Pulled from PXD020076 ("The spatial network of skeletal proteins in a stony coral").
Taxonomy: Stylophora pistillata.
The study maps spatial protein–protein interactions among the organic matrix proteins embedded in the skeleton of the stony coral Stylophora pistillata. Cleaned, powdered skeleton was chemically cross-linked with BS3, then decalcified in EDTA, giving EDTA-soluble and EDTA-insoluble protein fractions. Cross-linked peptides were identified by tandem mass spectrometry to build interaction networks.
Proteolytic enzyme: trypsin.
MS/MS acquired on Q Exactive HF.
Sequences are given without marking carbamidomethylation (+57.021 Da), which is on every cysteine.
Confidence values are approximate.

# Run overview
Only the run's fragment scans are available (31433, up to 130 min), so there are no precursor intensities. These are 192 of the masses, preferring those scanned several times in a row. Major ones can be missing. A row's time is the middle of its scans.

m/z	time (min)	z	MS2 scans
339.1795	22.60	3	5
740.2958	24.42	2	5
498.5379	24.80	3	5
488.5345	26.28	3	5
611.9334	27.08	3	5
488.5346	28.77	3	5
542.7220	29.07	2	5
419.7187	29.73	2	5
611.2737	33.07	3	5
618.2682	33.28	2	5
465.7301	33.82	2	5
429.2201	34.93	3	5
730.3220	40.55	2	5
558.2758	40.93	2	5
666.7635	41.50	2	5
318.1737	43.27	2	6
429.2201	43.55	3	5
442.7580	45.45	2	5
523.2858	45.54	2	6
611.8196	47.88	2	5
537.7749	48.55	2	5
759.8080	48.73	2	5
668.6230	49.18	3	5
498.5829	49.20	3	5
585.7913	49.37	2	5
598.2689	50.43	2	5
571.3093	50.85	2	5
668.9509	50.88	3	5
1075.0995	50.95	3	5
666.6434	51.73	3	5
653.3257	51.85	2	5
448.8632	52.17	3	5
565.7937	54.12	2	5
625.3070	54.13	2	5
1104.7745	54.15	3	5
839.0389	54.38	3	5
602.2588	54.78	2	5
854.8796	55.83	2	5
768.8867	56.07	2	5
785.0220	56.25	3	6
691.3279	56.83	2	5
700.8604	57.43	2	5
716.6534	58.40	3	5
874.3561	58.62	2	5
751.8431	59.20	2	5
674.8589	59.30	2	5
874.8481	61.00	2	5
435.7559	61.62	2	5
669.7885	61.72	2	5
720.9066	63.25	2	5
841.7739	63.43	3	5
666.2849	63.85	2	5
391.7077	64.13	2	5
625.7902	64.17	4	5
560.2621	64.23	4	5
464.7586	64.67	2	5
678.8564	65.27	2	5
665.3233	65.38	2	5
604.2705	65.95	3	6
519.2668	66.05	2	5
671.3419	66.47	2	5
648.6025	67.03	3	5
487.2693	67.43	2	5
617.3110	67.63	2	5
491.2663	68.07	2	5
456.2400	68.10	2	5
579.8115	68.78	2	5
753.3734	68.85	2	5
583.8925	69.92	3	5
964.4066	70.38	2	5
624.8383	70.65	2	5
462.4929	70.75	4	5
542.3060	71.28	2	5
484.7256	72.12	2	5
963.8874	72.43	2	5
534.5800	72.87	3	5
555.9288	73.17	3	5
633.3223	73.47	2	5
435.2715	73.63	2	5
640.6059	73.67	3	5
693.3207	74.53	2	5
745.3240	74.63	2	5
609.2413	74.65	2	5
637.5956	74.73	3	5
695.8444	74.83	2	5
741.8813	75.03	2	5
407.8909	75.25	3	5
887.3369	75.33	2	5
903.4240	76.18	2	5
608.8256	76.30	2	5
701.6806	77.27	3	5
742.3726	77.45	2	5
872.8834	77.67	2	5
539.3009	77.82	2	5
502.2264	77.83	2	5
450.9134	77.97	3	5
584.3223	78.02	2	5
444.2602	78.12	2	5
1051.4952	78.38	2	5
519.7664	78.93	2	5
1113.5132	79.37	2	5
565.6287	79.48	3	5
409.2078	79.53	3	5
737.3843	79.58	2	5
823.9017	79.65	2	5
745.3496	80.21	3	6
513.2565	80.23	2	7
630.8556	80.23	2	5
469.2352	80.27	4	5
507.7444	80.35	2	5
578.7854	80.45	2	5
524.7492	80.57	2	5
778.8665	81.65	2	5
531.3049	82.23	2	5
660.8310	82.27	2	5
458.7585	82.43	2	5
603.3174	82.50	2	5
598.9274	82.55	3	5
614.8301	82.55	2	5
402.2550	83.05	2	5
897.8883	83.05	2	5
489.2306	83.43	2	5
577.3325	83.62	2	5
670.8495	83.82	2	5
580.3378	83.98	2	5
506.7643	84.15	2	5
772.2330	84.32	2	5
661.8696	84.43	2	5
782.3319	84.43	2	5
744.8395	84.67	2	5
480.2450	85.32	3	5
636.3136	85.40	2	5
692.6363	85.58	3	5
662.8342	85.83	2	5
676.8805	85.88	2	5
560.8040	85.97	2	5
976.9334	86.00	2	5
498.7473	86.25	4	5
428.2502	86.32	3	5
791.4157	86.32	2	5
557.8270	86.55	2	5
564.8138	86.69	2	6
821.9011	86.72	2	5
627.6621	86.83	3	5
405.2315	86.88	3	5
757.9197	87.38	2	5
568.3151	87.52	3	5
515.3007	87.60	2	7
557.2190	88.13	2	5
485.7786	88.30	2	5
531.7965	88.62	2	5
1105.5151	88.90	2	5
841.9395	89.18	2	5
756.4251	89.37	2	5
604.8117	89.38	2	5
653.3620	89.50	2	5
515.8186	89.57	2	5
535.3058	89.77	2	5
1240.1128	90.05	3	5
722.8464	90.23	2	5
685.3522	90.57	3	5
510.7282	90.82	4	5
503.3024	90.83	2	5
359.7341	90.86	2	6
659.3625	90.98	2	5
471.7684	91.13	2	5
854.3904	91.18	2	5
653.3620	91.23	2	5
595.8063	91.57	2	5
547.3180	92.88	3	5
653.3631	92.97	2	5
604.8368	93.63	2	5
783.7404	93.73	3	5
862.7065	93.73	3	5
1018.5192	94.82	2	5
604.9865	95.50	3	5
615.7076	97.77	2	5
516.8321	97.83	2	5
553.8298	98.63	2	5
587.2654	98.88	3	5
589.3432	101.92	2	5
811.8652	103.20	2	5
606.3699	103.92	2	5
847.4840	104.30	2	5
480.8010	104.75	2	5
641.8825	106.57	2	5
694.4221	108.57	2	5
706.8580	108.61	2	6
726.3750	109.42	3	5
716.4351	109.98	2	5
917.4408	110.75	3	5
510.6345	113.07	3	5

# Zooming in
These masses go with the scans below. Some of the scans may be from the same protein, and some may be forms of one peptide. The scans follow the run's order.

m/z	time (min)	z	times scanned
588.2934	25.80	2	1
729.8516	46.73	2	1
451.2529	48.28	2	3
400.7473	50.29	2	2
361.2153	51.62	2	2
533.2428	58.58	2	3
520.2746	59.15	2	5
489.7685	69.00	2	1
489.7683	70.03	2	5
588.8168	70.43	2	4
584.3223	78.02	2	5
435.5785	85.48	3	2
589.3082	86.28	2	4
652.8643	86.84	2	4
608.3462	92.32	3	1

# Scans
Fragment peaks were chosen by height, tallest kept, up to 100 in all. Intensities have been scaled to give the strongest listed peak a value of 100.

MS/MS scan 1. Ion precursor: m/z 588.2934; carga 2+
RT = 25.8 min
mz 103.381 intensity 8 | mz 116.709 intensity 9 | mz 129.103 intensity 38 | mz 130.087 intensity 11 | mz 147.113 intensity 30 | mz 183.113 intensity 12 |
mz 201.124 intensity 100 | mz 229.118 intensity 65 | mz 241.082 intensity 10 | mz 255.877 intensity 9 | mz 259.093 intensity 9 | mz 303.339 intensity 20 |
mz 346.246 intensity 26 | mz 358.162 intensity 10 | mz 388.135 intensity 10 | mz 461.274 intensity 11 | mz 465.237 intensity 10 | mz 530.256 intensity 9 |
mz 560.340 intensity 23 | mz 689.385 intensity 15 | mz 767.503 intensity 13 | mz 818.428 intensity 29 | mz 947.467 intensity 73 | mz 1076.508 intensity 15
Rank 1: VEEEEVDAKK
P(correct): 0.99
From: carbonic anhydrase (CA2, C0IX24)
Labelled peaks: y1-H2O = 129.103, y1-NH3 = 130.087, y1 = 147.113, a2 = 201.124, b2 = 229.118, EE-H2O internal = 241.082, EE internal = 259.093, y3 = 346.246, b3 = 358.162, EEE internal = 388.135, y4 = 461.274, y8-H2O++ = 465.237, y5 = 560.340, y6 = 689.385, y7 = 818.428, y8 = 947.467, y9 = 1076.508

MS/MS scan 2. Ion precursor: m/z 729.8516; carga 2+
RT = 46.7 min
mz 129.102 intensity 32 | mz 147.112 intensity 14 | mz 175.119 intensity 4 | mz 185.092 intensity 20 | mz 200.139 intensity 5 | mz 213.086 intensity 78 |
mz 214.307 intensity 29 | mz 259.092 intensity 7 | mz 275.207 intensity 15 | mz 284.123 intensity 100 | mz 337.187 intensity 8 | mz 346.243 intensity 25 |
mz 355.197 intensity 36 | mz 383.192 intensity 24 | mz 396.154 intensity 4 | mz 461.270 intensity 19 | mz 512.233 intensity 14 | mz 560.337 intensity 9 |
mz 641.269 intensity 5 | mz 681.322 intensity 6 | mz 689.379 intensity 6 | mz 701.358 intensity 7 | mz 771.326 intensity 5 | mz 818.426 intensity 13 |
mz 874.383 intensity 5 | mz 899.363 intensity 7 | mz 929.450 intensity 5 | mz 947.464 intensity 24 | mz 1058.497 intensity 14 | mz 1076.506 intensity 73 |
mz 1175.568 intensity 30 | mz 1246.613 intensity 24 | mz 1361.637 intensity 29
Against scan 1, the neutral mass is about 283.12 Da heavier. Recurring here: scan 1's y1, y3, y4, y5, y6, y7, y8 and y9. Moved by the same mass: that scan's b2 to 512.233 (b5 here), b3 to 641.269 (b6 here).
Rank 1: PDAVEEEEVDAKK
P(correct): 0.99
From: carbonic anhydrase (CA2, C0IX24)
Labelled peaks: y1-H2O = 129.102, y1 = 147.112, a2 = 185.092, AK internal = 200.139, b2 = 213.086, EE internal = 259.092, y2 = 275.207, b3 = 284.123, y3 = 346.243, a4 = 355.197, b4 = 383.192, y4 = 461.270, b5 = 512.233, y5 = 560.337, b6 = 641.269, y12++ = 681.322, y6 = 689.379, y7 = 818.426, b8 = 899.363, y8-H2O = 929.450, y8 = 947.464, y9-H2O = 1058.497, y9 = 1076.506, y10 = 1175.568, y11 = 1246.613, y12 = 1361.637

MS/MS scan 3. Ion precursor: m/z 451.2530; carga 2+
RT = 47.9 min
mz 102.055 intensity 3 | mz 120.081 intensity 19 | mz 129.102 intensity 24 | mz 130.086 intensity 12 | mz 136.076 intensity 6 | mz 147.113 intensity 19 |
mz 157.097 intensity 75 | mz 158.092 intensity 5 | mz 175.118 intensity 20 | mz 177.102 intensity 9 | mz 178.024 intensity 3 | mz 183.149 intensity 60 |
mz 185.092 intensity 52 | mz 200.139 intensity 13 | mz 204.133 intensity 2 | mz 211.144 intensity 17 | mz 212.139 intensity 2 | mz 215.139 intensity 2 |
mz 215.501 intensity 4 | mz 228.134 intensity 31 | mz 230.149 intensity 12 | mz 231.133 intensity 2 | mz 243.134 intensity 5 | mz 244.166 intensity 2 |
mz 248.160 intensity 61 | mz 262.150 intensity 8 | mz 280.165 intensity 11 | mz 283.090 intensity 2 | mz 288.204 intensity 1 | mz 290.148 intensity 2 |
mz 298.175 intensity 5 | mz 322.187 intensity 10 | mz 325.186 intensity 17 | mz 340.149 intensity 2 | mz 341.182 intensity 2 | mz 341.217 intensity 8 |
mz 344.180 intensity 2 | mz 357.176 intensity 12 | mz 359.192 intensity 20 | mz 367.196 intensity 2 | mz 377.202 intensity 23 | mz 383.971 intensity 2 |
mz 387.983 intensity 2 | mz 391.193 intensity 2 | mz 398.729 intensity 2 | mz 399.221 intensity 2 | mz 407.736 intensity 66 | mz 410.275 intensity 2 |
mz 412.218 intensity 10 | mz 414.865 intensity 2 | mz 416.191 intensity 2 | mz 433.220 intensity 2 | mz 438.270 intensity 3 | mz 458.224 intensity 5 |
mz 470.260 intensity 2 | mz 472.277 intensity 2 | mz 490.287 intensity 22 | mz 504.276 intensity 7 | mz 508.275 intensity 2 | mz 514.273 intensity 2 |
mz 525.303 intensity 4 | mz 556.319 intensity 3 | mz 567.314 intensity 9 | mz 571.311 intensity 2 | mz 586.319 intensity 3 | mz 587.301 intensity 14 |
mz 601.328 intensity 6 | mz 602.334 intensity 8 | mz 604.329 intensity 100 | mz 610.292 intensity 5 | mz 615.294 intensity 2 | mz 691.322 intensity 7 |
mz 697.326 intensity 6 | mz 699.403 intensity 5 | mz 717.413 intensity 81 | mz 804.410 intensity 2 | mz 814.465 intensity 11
Rank 1: SPINIETK
P(correct): 0.99
From: carbonic anhydrase (CA2, C0IX24)
Labelled peaks: immonium E = 102.055, y1-H2O = 129.102, y1-NH3 = 130.086, y1 = 147.113, a2 = 157.097, PI-CO internal = 183.149, b2 = 185.092, IN-CO internal = 200.139, PI internal = 211.144, IE-CO internal = 215.139, IN internal = 228.134, y2-H2O = 230.149, y2-NH3 = 231.133, IE internal = 243.134, y2 = 248.160, b3-H2O = 280.165, b3 = 298.175, PIN internal = 325.186, INI internal = 341.217, IET internal = 344.180, NIE internal = 357.176, y3-H2O = 359.192, y3 = 377.202, y7-H2O++ = 398.729, y7-NH3++ = 399.221, y7++ = 407.736, b4 = 412.218, PINI internal = 438.270, NIET internal = 458.224, INIE internal = 470.260, y4-H2O = 472.277, y4 = 490.287, b5-NH3 = 508.275, b5 = 525.303, PINIE internal = 567.314, y5-H2O = 586.319, y5-NH3 = 587.301, y5 = 604.329, y6-H2O = 699.403, y6 = 717.413, y7 = 814.465

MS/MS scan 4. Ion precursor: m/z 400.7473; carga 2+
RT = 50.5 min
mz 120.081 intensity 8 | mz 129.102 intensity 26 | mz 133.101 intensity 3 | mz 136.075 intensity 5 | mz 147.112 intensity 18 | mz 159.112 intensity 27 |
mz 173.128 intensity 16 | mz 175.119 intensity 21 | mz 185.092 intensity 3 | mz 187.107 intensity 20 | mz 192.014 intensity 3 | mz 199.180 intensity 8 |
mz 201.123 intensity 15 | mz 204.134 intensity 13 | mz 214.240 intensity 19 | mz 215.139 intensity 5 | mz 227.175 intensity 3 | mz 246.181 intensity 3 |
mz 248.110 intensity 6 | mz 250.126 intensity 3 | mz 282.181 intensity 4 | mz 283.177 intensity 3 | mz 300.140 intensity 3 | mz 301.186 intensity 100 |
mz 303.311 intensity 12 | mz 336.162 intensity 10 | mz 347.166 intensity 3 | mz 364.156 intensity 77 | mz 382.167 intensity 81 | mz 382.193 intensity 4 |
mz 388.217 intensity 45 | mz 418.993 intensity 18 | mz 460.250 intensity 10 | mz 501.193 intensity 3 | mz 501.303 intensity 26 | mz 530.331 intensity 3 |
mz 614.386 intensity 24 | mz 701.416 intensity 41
Rank 1: VSIISPGK
P(correct): 0.99
From: C3 and PZP-like alpha-2-macroglobulin domain-containing protein 8 (CPAMD8, A0A2B4SGM1)
Labelled peaks: y1-H2O = 129.102, y1 = 147.112, a2 = 159.112, SI-CO internal = 173.128, SP internal = 185.092, b2 = 187.107, II-CO internal = 199.180, SI internal = 201.123, y2 = 204.134, II internal = 227.175, b3-H2O = 282.181, y3-H2O = 283.177, y3 = 301.186, y4 = 388.217, y5 = 501.303, y6 = 614.386, y7 = 701.416

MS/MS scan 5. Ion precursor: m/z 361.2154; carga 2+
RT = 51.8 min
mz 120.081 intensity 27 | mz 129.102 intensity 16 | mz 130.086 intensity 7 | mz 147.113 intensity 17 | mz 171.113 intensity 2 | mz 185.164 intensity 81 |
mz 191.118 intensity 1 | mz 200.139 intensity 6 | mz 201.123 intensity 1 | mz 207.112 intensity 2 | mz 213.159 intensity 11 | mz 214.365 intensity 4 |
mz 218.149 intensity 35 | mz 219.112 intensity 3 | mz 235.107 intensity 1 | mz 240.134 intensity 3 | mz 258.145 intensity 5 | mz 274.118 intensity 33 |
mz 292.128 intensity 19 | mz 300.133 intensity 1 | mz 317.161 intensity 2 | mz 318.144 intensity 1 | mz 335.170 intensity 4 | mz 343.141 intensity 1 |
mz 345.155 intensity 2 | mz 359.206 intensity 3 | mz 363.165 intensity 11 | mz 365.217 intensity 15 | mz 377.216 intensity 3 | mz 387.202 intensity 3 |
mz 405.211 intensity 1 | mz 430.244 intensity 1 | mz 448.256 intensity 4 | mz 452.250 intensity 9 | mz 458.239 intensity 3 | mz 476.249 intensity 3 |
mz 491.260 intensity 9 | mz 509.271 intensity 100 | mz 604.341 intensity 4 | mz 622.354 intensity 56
Rank 1: VLGSFAK
P(correct): 0.99
From: carbonic anhydrase (CA2, C0IX24)
Labelled peaks: immonium F = 120.081, y1-H2O = 129.102, y1-NH3 = 130.086, y1 = 147.113, LG internal = 171.113, a2 = 185.164, FA-CO internal = 191.118, y2-H2O = 200.139, y2-NH3 = 201.123, SF-CO internal = 207.112, b2 = 213.159, y2 = 218.149, FA internal = 219.112, SF internal = 235.107, LGS-H2O internal = 240.134, LGS internal = 258.145, GSF-H2O internal = 274.118, GSF internal = 292.128, GSFA internal = 363.165, y3 = 365.217, LGSF internal = 405.211, y4 = 452.250, y5-H2O = 491.260, y5 = 509.271, y6-H2O = 604.341, y6 = 622.354

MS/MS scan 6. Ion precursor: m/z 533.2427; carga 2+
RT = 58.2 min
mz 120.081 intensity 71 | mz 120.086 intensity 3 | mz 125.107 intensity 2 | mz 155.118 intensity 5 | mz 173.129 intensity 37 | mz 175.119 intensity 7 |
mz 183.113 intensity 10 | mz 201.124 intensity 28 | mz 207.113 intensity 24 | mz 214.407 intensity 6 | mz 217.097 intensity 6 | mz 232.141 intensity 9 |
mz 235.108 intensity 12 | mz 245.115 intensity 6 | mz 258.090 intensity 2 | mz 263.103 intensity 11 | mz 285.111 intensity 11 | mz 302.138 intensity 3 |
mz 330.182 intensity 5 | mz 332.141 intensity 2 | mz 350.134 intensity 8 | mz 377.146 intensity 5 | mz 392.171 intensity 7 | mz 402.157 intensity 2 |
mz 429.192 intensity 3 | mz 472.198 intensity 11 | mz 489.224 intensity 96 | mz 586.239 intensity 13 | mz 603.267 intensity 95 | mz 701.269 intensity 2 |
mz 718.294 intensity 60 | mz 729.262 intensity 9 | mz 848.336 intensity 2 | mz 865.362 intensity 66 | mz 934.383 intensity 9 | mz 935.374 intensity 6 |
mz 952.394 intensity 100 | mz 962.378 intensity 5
Rank 1: ISFDNPCGR
P(correct): 0.99
From: carbonic anhydrase (CA2, C0IX24)
Labelled peaks: immonium F = 120.081, a2 = 173.129, y1 = 175.119, b2-H2O = 183.113, b2 = 201.124, SF-CO internal = 207.113, SF-H2O internal = 217.097, y2 = 232.141, SF internal = 235.108, y4++ = 245.115, PC internal = 258.090, FD internal = 263.103, y5++ = 302.138, b3-H2O = 330.182, SFD internal = 350.134, FDN internal = 377.146, y3 = 392.171, y4-NH3 = 472.198, y4 = 489.224, y5-NH3 = 586.239, y5 = 603.267, y6-NH3 = 701.269, y6 = 718.294, y7-NH3 = 848.336, y7 = 865.362, y8-H2O = 934.383, y8-NH3 = 935.374, y8 = 952.394

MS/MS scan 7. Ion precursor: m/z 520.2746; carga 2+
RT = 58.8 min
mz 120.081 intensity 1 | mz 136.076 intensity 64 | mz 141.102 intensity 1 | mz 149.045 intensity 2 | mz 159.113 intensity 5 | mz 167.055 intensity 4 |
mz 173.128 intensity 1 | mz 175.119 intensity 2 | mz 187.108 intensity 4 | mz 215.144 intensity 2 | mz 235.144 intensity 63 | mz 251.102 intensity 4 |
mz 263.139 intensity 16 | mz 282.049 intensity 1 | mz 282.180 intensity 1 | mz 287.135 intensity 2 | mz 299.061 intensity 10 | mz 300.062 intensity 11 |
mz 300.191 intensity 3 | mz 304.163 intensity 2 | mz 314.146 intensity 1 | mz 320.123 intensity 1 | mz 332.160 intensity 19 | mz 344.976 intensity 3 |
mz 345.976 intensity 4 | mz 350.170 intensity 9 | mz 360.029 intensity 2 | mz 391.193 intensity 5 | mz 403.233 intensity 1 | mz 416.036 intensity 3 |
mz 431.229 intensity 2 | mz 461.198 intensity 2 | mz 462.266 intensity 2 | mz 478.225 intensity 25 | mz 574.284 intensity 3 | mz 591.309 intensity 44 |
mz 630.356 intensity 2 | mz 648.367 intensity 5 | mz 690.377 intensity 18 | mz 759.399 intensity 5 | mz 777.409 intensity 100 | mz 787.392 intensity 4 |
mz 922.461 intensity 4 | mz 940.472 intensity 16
Rank 1: VYSVLSSRE
P(correct): 0.99
From: carbonic anhydrase (CA2, C0IX24)
Labelled peaks: immonium Y = 136.076, SV-CO internal = 159.113, SV internal = 187.108, a2 = 235.144, YS internal = 251.102, b2 = 263.139, SVL-H2O internal = 282.180, y2-NH3 = 287.135, SVL internal = 300.191, y2 = 304.163, b3-H2O = 332.160, b3 = 350.170, y3 = 391.193, b4-H2O = 431.229, y4-NH3 = 461.198, y4 = 478.225, y5-NH3 = 574.284, y5 = 591.309, y6 = 690.377, y7-H2O = 759.399, y7 = 777.409, y8-H2O = 922.461, y8 = 940.472

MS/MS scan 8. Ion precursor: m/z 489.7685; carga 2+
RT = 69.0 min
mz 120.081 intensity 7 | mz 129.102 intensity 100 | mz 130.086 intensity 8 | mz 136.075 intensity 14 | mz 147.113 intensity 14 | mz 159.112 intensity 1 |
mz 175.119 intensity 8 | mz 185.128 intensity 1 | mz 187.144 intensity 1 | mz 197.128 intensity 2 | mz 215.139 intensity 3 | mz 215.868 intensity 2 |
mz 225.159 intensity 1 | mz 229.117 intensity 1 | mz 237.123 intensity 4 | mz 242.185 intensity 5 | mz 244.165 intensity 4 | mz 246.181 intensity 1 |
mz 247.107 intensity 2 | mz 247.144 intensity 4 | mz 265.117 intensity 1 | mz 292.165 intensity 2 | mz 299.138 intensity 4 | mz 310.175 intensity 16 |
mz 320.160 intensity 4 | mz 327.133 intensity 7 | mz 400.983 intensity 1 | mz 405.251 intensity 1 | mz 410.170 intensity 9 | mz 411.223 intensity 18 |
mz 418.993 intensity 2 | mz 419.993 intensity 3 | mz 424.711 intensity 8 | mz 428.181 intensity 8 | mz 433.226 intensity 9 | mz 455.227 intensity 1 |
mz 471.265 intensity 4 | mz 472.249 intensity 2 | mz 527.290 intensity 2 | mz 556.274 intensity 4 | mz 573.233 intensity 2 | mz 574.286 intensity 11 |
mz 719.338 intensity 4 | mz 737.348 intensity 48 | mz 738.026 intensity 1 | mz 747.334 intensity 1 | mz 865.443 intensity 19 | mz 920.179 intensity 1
Rank 1: IKYYTYK
P(correct): 0.98
From: carbonic anhydrase (CA2, C0IX24)
Labelled peaks: y1-H2O = 129.102, y1-NH3 = 130.086, immonium Y = 136.075, y1 = 147.113, b2-NH3 = 225.159, YT-CO internal = 237.123, b2 = 242.185, YT-H2O internal = 247.107, YT internal = 265.117, y2-H2O = 292.165, YY-CO internal = 299.138, y2 = 310.175, YY internal = 327.133, b3 = 405.251, YYT-H2O internal = 410.170, y3 = 411.223, y6-NH3++ = 424.711, YYT internal = 428.181, y6++ = 433.226, KYY internal = 455.227, y4-H2O = 556.274, y4 = 574.286, y5-H2O = 719.338, y5 = 737.348, y6 = 865.443

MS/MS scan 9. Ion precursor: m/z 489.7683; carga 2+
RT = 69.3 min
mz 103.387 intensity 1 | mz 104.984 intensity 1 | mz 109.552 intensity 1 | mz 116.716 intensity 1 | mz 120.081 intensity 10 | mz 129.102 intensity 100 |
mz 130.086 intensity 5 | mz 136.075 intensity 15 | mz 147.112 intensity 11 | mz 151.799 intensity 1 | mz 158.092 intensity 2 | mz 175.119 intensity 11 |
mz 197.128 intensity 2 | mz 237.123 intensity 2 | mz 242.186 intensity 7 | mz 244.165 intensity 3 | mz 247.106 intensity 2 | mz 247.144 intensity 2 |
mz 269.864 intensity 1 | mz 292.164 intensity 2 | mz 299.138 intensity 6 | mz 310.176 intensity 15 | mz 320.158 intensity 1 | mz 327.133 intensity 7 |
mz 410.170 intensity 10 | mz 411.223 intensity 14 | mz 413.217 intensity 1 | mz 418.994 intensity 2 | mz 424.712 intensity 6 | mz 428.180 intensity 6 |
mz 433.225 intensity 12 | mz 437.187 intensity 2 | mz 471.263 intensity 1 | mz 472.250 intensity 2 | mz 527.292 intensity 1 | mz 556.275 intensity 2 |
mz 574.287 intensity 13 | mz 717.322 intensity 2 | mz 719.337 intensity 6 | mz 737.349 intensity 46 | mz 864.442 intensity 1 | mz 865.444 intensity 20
The same precursor as scan 8 and at about the same time. Recurring here: scan 8's b2, y1, y2, y3, y4, y5, y6 and y6++.
Rank 1: IKYYTYK
P(correct): 0.98
From: carbonic anhydrase (CA2, C0IX24)
Labelled peaks: y1-H2O = 129.102, y1-NH3 = 130.086, immonium Y = 136.075, y1 = 147.112, b2 = 242.186, y2-H2O = 292.164, YY-CO internal = 299.138, y2 = 310.176, YY internal = 327.133, YYT-H2O internal = 410.170, y3 = 411.223, y6-NH3++ = 424.712, YYT internal = 428.180, y6++ = 433.225, y4-H2O = 556.275, y4 = 574.287, y5-H2O = 719.337, y5 = 737.349, y6 = 865.444

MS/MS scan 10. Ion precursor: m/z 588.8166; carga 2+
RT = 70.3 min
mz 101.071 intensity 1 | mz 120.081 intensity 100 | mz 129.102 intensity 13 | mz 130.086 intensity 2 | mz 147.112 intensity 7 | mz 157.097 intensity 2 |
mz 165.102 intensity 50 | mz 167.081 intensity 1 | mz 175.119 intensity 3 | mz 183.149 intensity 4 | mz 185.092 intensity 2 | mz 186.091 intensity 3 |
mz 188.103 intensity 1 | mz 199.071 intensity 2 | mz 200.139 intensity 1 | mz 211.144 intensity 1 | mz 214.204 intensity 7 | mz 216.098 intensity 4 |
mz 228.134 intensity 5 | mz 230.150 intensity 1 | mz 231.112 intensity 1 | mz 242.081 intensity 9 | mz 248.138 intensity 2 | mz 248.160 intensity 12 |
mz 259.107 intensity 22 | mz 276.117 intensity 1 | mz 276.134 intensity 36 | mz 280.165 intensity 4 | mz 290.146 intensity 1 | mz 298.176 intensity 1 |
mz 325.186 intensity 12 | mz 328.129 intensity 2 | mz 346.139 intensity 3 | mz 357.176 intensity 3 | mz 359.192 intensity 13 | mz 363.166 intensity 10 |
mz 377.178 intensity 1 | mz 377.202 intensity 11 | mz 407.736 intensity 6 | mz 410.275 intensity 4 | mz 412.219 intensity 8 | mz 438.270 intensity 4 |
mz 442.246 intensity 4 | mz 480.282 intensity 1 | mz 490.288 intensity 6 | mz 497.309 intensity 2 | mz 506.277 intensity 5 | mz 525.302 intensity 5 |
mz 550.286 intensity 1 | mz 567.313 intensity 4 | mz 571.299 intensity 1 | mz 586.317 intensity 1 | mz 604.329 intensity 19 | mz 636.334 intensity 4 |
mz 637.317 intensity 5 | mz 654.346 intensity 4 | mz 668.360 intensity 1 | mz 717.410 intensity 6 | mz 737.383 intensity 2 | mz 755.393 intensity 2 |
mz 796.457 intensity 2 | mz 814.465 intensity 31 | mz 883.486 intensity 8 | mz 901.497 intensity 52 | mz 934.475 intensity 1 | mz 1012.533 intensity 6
Against scan 3, the neutral mass is about 275.13 Da heavier. The peaks in common include scan 3's y1, y2, y3, y4, y5, y6, y7 and y7++.
Rank 1: FQSPINIETK
P(correct): 0.99
From: carbonic anhydrase (CA2, C0IX24)
Labelled peaks: immonium Q = 101.071, immonium F = 120.081, y1-H2O = 129.102, y1-NH3 = 130.086, y1 = 147.112, SP-CO internal = 157.097, SP-H2O internal = 167.081, PI-CO internal = 183.149, SP internal = 185.092, QS-CO internal = 188.103, IN-CO internal = 200.139, PI internal = 211.144, QS internal = 216.098, IN internal = 228.134, y2-H2O = 230.150, a2 = 248.138, y2 = 248.160, b2-NH3 = 259.107, b2 = 276.134, SPI-H2O internal = 280.165, SPI internal = 298.176, PIN internal = 325.186, b3-NH3 = 346.139, NIE internal = 357.176, y3-H2O = 359.192, b3 = 363.166, y3 = 377.202, y7++ = 407.736, SPIN internal = 412.219, PINI internal = 438.270, y8-H2O++ = 442.246, y4 = 490.288, y9-H2O++ = 506.277, PINIE internal = 567.313, y5-H2O = 586.317, y5 = 604.329, PINIET internal = 668.360, y6 = 717.410, y7-H2O = 796.457, y7 = 814.465, y8-H2O = 883.486, y8 = 901.497, y9-NH3 = 1012.533

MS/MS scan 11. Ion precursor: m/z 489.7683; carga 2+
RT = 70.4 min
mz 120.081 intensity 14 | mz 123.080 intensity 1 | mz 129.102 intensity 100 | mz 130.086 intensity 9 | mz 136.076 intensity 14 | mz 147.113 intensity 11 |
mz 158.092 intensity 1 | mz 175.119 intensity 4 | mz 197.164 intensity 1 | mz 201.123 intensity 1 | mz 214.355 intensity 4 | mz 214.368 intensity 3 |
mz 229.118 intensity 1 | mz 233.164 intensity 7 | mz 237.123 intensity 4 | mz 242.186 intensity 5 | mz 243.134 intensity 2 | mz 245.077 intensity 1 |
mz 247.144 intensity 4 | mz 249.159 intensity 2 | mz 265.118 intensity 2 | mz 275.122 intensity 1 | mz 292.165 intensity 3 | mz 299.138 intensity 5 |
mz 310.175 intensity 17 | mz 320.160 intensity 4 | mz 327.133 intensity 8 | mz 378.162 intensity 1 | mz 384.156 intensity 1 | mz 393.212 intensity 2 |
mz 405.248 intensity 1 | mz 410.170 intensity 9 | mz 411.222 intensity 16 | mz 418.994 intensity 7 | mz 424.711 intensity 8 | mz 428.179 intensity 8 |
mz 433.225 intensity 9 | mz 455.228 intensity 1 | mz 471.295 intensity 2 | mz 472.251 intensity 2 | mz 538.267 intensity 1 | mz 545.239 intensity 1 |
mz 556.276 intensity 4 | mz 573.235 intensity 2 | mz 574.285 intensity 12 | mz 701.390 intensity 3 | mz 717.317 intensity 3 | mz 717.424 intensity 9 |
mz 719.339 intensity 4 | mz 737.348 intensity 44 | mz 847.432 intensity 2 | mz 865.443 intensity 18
Same precursor as scan 9. Shared peaks include that scan's b2, y1, y2, y3, y4, y5, y6 and y6++.
Rank 1: IKYYTYK
P(correct): 0.95
From: carbonic anhydrase (CA2, C0IX24)
Labelled peaks: y1-H2O = 129.102, y1-NH3 = 130.086, immonium Y = 136.076, y1 = 147.113, YT-CO internal = 237.123, b2 = 242.186, YT internal = 265.118, y2-H2O = 292.165, YY-CO internal = 299.138, y2 = 310.175, YY internal = 327.133, y3-H2O = 393.212, b3 = 405.248, YYT-H2O internal = 410.170, y3 = 411.222, y6-NH3++ = 424.711, YYT internal = 428.179, y6++ = 433.225, KYY internal = 455.228, y4-H2O = 556.276, y4 = 574.285, y5-H2O = 719.339, y5 = 737.348, y6-H2O = 847.432, y6 = 865.443

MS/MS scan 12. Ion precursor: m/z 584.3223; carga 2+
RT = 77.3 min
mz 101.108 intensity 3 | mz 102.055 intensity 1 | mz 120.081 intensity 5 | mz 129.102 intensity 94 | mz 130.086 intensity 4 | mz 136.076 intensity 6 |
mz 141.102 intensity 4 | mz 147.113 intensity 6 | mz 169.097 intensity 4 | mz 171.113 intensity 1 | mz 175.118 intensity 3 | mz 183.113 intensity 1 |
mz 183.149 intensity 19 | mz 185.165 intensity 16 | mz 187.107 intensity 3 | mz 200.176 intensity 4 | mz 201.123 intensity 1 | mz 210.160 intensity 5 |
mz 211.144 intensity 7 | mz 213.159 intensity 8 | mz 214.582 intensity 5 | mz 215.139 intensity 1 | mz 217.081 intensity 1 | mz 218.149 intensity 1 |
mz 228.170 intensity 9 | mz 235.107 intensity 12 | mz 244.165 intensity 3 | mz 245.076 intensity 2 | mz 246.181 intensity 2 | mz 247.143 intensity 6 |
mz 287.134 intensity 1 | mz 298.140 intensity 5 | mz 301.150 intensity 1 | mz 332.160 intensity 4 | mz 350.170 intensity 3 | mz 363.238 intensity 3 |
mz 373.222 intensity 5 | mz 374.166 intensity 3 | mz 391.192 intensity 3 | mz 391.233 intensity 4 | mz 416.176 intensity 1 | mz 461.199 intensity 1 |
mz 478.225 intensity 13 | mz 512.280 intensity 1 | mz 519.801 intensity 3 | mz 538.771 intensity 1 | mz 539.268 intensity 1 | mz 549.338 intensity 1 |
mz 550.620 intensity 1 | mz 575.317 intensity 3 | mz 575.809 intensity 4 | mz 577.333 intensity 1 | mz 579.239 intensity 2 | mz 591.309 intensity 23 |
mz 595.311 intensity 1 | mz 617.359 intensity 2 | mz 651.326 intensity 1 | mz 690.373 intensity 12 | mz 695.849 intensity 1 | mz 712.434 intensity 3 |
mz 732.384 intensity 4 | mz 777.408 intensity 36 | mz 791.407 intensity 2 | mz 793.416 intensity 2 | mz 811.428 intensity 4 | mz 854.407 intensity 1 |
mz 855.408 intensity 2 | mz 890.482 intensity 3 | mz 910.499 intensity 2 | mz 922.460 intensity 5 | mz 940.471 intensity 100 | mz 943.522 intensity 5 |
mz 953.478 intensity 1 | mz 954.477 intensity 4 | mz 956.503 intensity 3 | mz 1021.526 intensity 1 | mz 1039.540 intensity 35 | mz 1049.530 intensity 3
Compared with scan 7, the neutral mass is about 128.10 Da heavier. The peaks in common include scan 7's y3, y4, y5, y6, y7 and y8. Moved by the same mass: that scan's b2 to 391.233 (b3 here).
Rank 1: KVYSVLSSRE
P(correct): 0.99
From: carbonic anhydrase (CA2, C0IX24)
Labelled peaks: a1 = 101.108, immonium E = 102.055, immonium Y = 136.076, SV-H2O internal = 169.097, LS-H2O internal = 183.113, VL-CO internal = 185.165, SV internal = 187.107, a2 = 200.176, LS internal = 201.123, b2-H2O = 210.160, b2-NH3 = 211.144, VL internal = 213.159, b2 = 228.170, y2-NH3 = 287.134, VYS-H2O internal = 332.160, VYS internal = 350.170, a3 = 363.238, b3-H2O = 373.222, y3-NH3 = 374.166, y3 = 391.192, b3 = 391.233, y4-NH3 = 461.199, y4 = 478.225, a5 = 549.338, precursor-H2O++ = 575.317, precursor-NH3++ = 575.809, b5 = 577.333, y5 = 591.309, y6 = 690.373, y7 = 777.408, y8-H2O = 922.460, y8 = 940.471, y9-H2O = 1021.526, y9 = 1039.540

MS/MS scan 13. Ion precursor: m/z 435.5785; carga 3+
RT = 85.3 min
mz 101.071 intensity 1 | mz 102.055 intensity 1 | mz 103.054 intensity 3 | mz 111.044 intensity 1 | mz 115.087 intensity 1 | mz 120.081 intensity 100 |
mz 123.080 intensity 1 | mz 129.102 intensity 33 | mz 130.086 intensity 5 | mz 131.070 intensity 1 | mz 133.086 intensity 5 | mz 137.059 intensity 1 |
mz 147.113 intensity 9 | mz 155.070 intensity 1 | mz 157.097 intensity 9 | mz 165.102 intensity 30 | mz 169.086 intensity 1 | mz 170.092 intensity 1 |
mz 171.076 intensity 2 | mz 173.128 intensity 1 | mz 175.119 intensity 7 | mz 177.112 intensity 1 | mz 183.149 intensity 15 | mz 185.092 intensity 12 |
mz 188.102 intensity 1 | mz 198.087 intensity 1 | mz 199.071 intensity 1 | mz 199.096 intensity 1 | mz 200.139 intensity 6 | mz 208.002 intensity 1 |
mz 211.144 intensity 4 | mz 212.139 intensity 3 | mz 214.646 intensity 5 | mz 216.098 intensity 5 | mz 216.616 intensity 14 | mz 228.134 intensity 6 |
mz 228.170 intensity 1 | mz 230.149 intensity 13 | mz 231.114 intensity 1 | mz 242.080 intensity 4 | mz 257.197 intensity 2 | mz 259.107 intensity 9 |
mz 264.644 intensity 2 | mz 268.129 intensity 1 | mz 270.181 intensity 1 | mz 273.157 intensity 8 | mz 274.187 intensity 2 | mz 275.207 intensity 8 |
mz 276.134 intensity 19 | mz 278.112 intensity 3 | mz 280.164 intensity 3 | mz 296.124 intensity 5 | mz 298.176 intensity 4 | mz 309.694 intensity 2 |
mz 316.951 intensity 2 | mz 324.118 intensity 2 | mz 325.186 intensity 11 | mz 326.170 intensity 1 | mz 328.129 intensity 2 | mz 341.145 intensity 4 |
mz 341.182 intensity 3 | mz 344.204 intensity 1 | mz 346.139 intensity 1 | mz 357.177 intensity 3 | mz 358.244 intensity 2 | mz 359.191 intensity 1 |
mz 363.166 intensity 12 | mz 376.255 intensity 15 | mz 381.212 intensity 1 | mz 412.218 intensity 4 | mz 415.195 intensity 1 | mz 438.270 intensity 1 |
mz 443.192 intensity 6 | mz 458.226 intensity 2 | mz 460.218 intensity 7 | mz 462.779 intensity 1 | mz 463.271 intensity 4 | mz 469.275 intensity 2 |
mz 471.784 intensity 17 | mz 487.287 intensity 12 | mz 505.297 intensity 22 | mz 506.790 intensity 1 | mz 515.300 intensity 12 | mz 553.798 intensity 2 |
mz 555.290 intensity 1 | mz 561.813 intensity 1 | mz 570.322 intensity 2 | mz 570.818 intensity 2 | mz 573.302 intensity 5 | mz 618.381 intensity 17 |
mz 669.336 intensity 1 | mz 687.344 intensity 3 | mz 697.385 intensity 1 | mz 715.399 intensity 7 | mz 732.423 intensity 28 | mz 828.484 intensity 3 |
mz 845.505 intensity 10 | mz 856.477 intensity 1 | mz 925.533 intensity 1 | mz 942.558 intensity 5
Against scan 10, this peptide measures about 128.10 Da heavier. The peaks in common include that scan's b2, b3 and y1. Shifted by that mass: scan 10's y2 to 376.255 (y3 here), y3 to 505.297 (y4 here), y4 to 618.381 (y5 here), y5 to 732.423 (y6 here), y6 to 845.505 (y7 here).
Rank 1: FQSPINIETKK
P(correct): 0.99
From: carbonic anhydrase (CA2, C0IX24)
Labelled peaks: immonium Q = 101.071, immonium E = 102.055, immonium F = 120.081, y1-H2O = 129.102, y1-NH3 = 130.086, y1 = 147.113, SP-CO internal = 157.097, PI-CO internal = 183.149, SP internal = 185.092, QS-CO internal = 188.102, QS-H2O internal = 198.087, IN-CO internal = 200.139, PI internal = 211.144, TK-H2O internal = 212.139, QS internal = 216.098, IN internal = 228.134, TK internal = 230.149, y2-H2O = 257.197, b2-NH3 = 259.107, y2 = 275.207, b2 = 276.134, SPI-H2O internal = 280.164, SPI internal = 298.176, y5++ = 309.694, PIN internal = 325.186, ETK-H2O internal = 341.182, b3-NH3 = 346.139, NIE internal = 357.177, y3-H2O = 358.244, ETK internal = 359.191, b3 = 363.166, y3 = 376.255, SPIN internal = 412.218, PINI internal = 438.270, b4-NH3 = 443.192, NIET internal = 458.226, b4 = 460.218, y8-H2O++ = 462.779, y8-NH3++ = 463.271, y8++ = 471.784, y4-H2O = 487.287, y4 = 505.297, y9-NH3++ = 506.790, y9++ = 515.300, b5-H2O = 555.290, y10-H2O++ = 570.322, y10-NH3++ = 570.818, b5 = 573.302, y5 = 618.381, b6-H2O = 669.336, b6 = 687.344, y6-NH3 = 715.399, y6 = 732.423, y7-NH3 = 828.484, y7 = 845.505, y8-NH3 = 925.533, y8 = 942.558

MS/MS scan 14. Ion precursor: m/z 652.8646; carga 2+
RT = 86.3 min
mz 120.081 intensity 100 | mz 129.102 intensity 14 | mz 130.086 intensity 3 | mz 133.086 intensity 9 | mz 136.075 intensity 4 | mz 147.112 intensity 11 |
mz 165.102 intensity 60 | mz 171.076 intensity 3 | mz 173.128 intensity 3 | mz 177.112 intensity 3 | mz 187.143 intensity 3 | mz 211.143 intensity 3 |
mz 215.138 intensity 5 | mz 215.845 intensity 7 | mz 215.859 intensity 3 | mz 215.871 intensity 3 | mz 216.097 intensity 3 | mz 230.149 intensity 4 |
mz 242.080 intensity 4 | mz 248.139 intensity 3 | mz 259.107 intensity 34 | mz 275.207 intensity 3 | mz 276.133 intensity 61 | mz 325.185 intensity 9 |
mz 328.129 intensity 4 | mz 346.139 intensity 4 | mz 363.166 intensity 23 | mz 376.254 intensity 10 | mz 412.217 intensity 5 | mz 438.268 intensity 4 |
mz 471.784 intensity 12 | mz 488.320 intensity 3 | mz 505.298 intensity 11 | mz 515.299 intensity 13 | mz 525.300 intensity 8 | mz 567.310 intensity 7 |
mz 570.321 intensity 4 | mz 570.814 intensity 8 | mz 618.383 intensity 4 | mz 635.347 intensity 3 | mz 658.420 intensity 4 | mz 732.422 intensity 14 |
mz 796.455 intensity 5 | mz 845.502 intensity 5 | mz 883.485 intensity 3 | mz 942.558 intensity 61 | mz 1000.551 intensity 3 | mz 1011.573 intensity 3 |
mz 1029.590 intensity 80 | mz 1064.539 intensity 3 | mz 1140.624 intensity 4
Same neutral mass as scan 13, in a different charge state. Recurring here: that scan's y3, y4, y5, y6, y7, y8, y8++ and y9++.
Rank 1: FQSPINIETKK
P(correct): 0.99
From: carbonic anhydrase (CA2, C0IX24)
Labelled peaks: immonium F = 120.081, y1-H2O = 129.102, y1-NH3 = 130.086, y1 = 147.112, PI internal = 211.143, QS internal = 216.097, TK internal = 230.149, a2 = 248.139, b2-NH3 = 259.107, y2 = 275.207, b2 = 276.133, PIN internal = 325.185, b3-NH3 = 346.139, b3 = 363.166, y3 = 376.254, SPIN internal = 412.217, PINI internal = 438.268, y8++ = 471.784, y4 = 505.298, y9++ = 515.299, PINIE internal = 567.310, y10-H2O++ = 570.321, y5 = 618.383, y6 = 732.422, y7 = 845.502, y8 = 942.558, y9-H2O = 1011.573, y9 = 1029.590

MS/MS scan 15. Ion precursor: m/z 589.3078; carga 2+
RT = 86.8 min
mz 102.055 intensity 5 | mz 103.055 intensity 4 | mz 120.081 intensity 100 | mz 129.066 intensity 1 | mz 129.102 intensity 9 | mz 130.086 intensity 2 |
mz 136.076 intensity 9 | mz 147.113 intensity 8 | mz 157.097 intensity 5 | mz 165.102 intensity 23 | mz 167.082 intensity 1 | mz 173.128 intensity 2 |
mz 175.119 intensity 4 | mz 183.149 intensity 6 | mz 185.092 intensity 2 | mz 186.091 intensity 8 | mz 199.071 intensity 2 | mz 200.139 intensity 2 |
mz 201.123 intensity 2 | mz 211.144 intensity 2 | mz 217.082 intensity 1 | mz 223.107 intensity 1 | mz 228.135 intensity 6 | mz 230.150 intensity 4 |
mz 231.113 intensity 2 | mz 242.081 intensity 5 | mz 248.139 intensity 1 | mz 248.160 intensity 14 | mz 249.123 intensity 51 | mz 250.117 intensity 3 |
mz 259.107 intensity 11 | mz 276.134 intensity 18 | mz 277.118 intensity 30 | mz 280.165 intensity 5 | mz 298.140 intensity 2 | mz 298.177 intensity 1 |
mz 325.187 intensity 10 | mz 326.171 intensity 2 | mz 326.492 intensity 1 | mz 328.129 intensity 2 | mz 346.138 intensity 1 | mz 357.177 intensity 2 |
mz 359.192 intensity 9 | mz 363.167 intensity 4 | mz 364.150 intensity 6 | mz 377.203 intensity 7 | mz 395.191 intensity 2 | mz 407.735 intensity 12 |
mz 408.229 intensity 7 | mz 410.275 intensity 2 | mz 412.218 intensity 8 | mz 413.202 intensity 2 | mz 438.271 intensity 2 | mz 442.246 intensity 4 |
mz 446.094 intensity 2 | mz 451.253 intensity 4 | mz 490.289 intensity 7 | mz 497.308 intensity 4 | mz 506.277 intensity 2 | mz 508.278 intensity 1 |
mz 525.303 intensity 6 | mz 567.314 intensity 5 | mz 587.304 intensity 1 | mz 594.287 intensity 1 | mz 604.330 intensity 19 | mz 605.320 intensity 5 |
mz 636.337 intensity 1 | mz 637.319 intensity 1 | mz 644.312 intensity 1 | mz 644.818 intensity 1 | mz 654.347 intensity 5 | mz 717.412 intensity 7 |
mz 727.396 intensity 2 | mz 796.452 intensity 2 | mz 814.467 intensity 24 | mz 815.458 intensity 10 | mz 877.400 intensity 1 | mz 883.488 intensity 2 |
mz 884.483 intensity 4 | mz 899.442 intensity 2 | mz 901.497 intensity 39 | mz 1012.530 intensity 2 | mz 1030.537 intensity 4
Relative to scan 10, this peptide measures about 0.98 Da heavier. The peaks in common include that scan's y2, y3, y4, y5, y6, y7, y7++ and y8. Shifted by that mass: scan 10's b2 to 277.118, b3 to 364.150.
Rank 1: FQ(deam)SPINIETK
P(correct): 0.99
From: carbonic anhydrase (CA2, C0IX24)
Labelled peaks: immonium E = 102.055, immonium F = 120.081, y1-H2O = 129.102, y1-NH3 = 130.086, y1 = 147.113, SP-CO internal = 157.097, SP-H2O internal = 167.082, PI-CO internal = 183.149, SP internal = 185.092, Q(deam)S-H2O internal = 199.071, IN-CO internal = 200.139, PI internal = 211.144, Q(deam)S internal = 217.082, IN internal = 228.135, y2-H2O = 230.150, y2 = 248.160, a2 = 249.123, b2-H2O = 259.107, b2 = 277.118, SPI-H2O internal = 280.165, SPI internal = 298.177, PIN internal = 325.187, b3-H2O = 346.138, NIE internal = 357.177, y3-H2O = 359.192, b3 = 364.150, y3 = 377.203, y7++ = 407.735, SPIN internal = 412.218, PINI internal = 438.271, y8-H2O++ = 442.246, y8++ = 451.253, y4 = 490.289, PINIE internal = 567.314, y5-NH3 = 587.304, y5 = 604.330, y6 = 717.412, y7-H2O = 796.452, y7 = 814.467, y8-H2O = 883.488, y8 = 901.497, y9-H2O = 1012.530, y9 = 1030.537

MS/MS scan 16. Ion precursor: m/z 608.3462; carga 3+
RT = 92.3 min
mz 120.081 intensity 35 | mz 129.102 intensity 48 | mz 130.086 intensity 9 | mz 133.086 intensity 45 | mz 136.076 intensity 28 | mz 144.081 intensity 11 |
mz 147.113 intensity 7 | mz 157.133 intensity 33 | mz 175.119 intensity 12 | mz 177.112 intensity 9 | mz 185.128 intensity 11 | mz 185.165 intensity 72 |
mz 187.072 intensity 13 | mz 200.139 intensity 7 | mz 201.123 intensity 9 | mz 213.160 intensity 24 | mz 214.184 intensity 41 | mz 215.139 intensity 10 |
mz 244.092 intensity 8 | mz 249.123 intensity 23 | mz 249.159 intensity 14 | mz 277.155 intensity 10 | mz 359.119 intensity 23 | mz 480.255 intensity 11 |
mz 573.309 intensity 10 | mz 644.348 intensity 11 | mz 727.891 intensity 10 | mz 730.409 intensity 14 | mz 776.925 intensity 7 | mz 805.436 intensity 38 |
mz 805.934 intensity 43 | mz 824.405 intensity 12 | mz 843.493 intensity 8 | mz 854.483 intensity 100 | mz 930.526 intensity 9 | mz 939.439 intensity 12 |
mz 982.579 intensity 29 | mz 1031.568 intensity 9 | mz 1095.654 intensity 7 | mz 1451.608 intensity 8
Rank 1: IVGVDENLKPLAGQVNR picked at isotope +1
P(correct): 0.99
From: C3 and PZP-like alpha-2-macroglobulin domain-containing protein 8 (CPAMD8, A0A2B4SGM1)
Labelled peaks: y1 = 175.119, a2 = 185.165, b2 = 213.160, DEN internal = 359.119, y5 = 573.309, y6 = 644.348, y14++ = 776.925, y15++ = 805.436, y15++ iso1 = 805.934, y8 = 854.483, y9 = 982.579, y10 = 1095.654

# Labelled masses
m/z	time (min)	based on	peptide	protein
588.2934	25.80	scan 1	VEEEEVDAKK	CA2
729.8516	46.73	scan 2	PDAVEEEEVDAKK	CA2
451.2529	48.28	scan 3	SPINIETK	CA2
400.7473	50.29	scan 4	VSIISPGK	CPAMD8
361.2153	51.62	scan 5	VLGSFAK	CA2
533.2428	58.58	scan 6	ISFDNPCGR	CA2
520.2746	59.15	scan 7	VYSVLSSRE	CA2
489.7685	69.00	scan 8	IKYYTYK	CA2
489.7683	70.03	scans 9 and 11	IKYYTYK	CA2
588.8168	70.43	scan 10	FQSPINIETK	CA2
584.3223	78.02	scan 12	KVYSVLSSRE	CA2
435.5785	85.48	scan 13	FQSPINIETKK	CA2
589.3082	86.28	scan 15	FQ(deam)SPINIETK	CA2
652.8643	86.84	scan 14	FQSPINIETKK	CA2
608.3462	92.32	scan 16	IVGVDENLKPLAGQVNR picked at isotope +1	CPAMD8

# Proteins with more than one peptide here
- Scans 1, 2, 3, 5, 6, 7, 8, 9, 10, 11, 12, 13, 14 and 15: 10 peptides of carbonic anhydrase (CA2, C0IX24). These scans cover residues 43-53, 64-72, 175-181, 228-240, 242-248 and 307-316 of its 316 residues.
- Scans 4 and 16: 2 peptides of C3 and PZP-like alpha-2-macroglobulin domain-containing protein 8 (CPAMD8, A0A2B4SGM1). These scans cover residues 834-858 of its 2266 residues.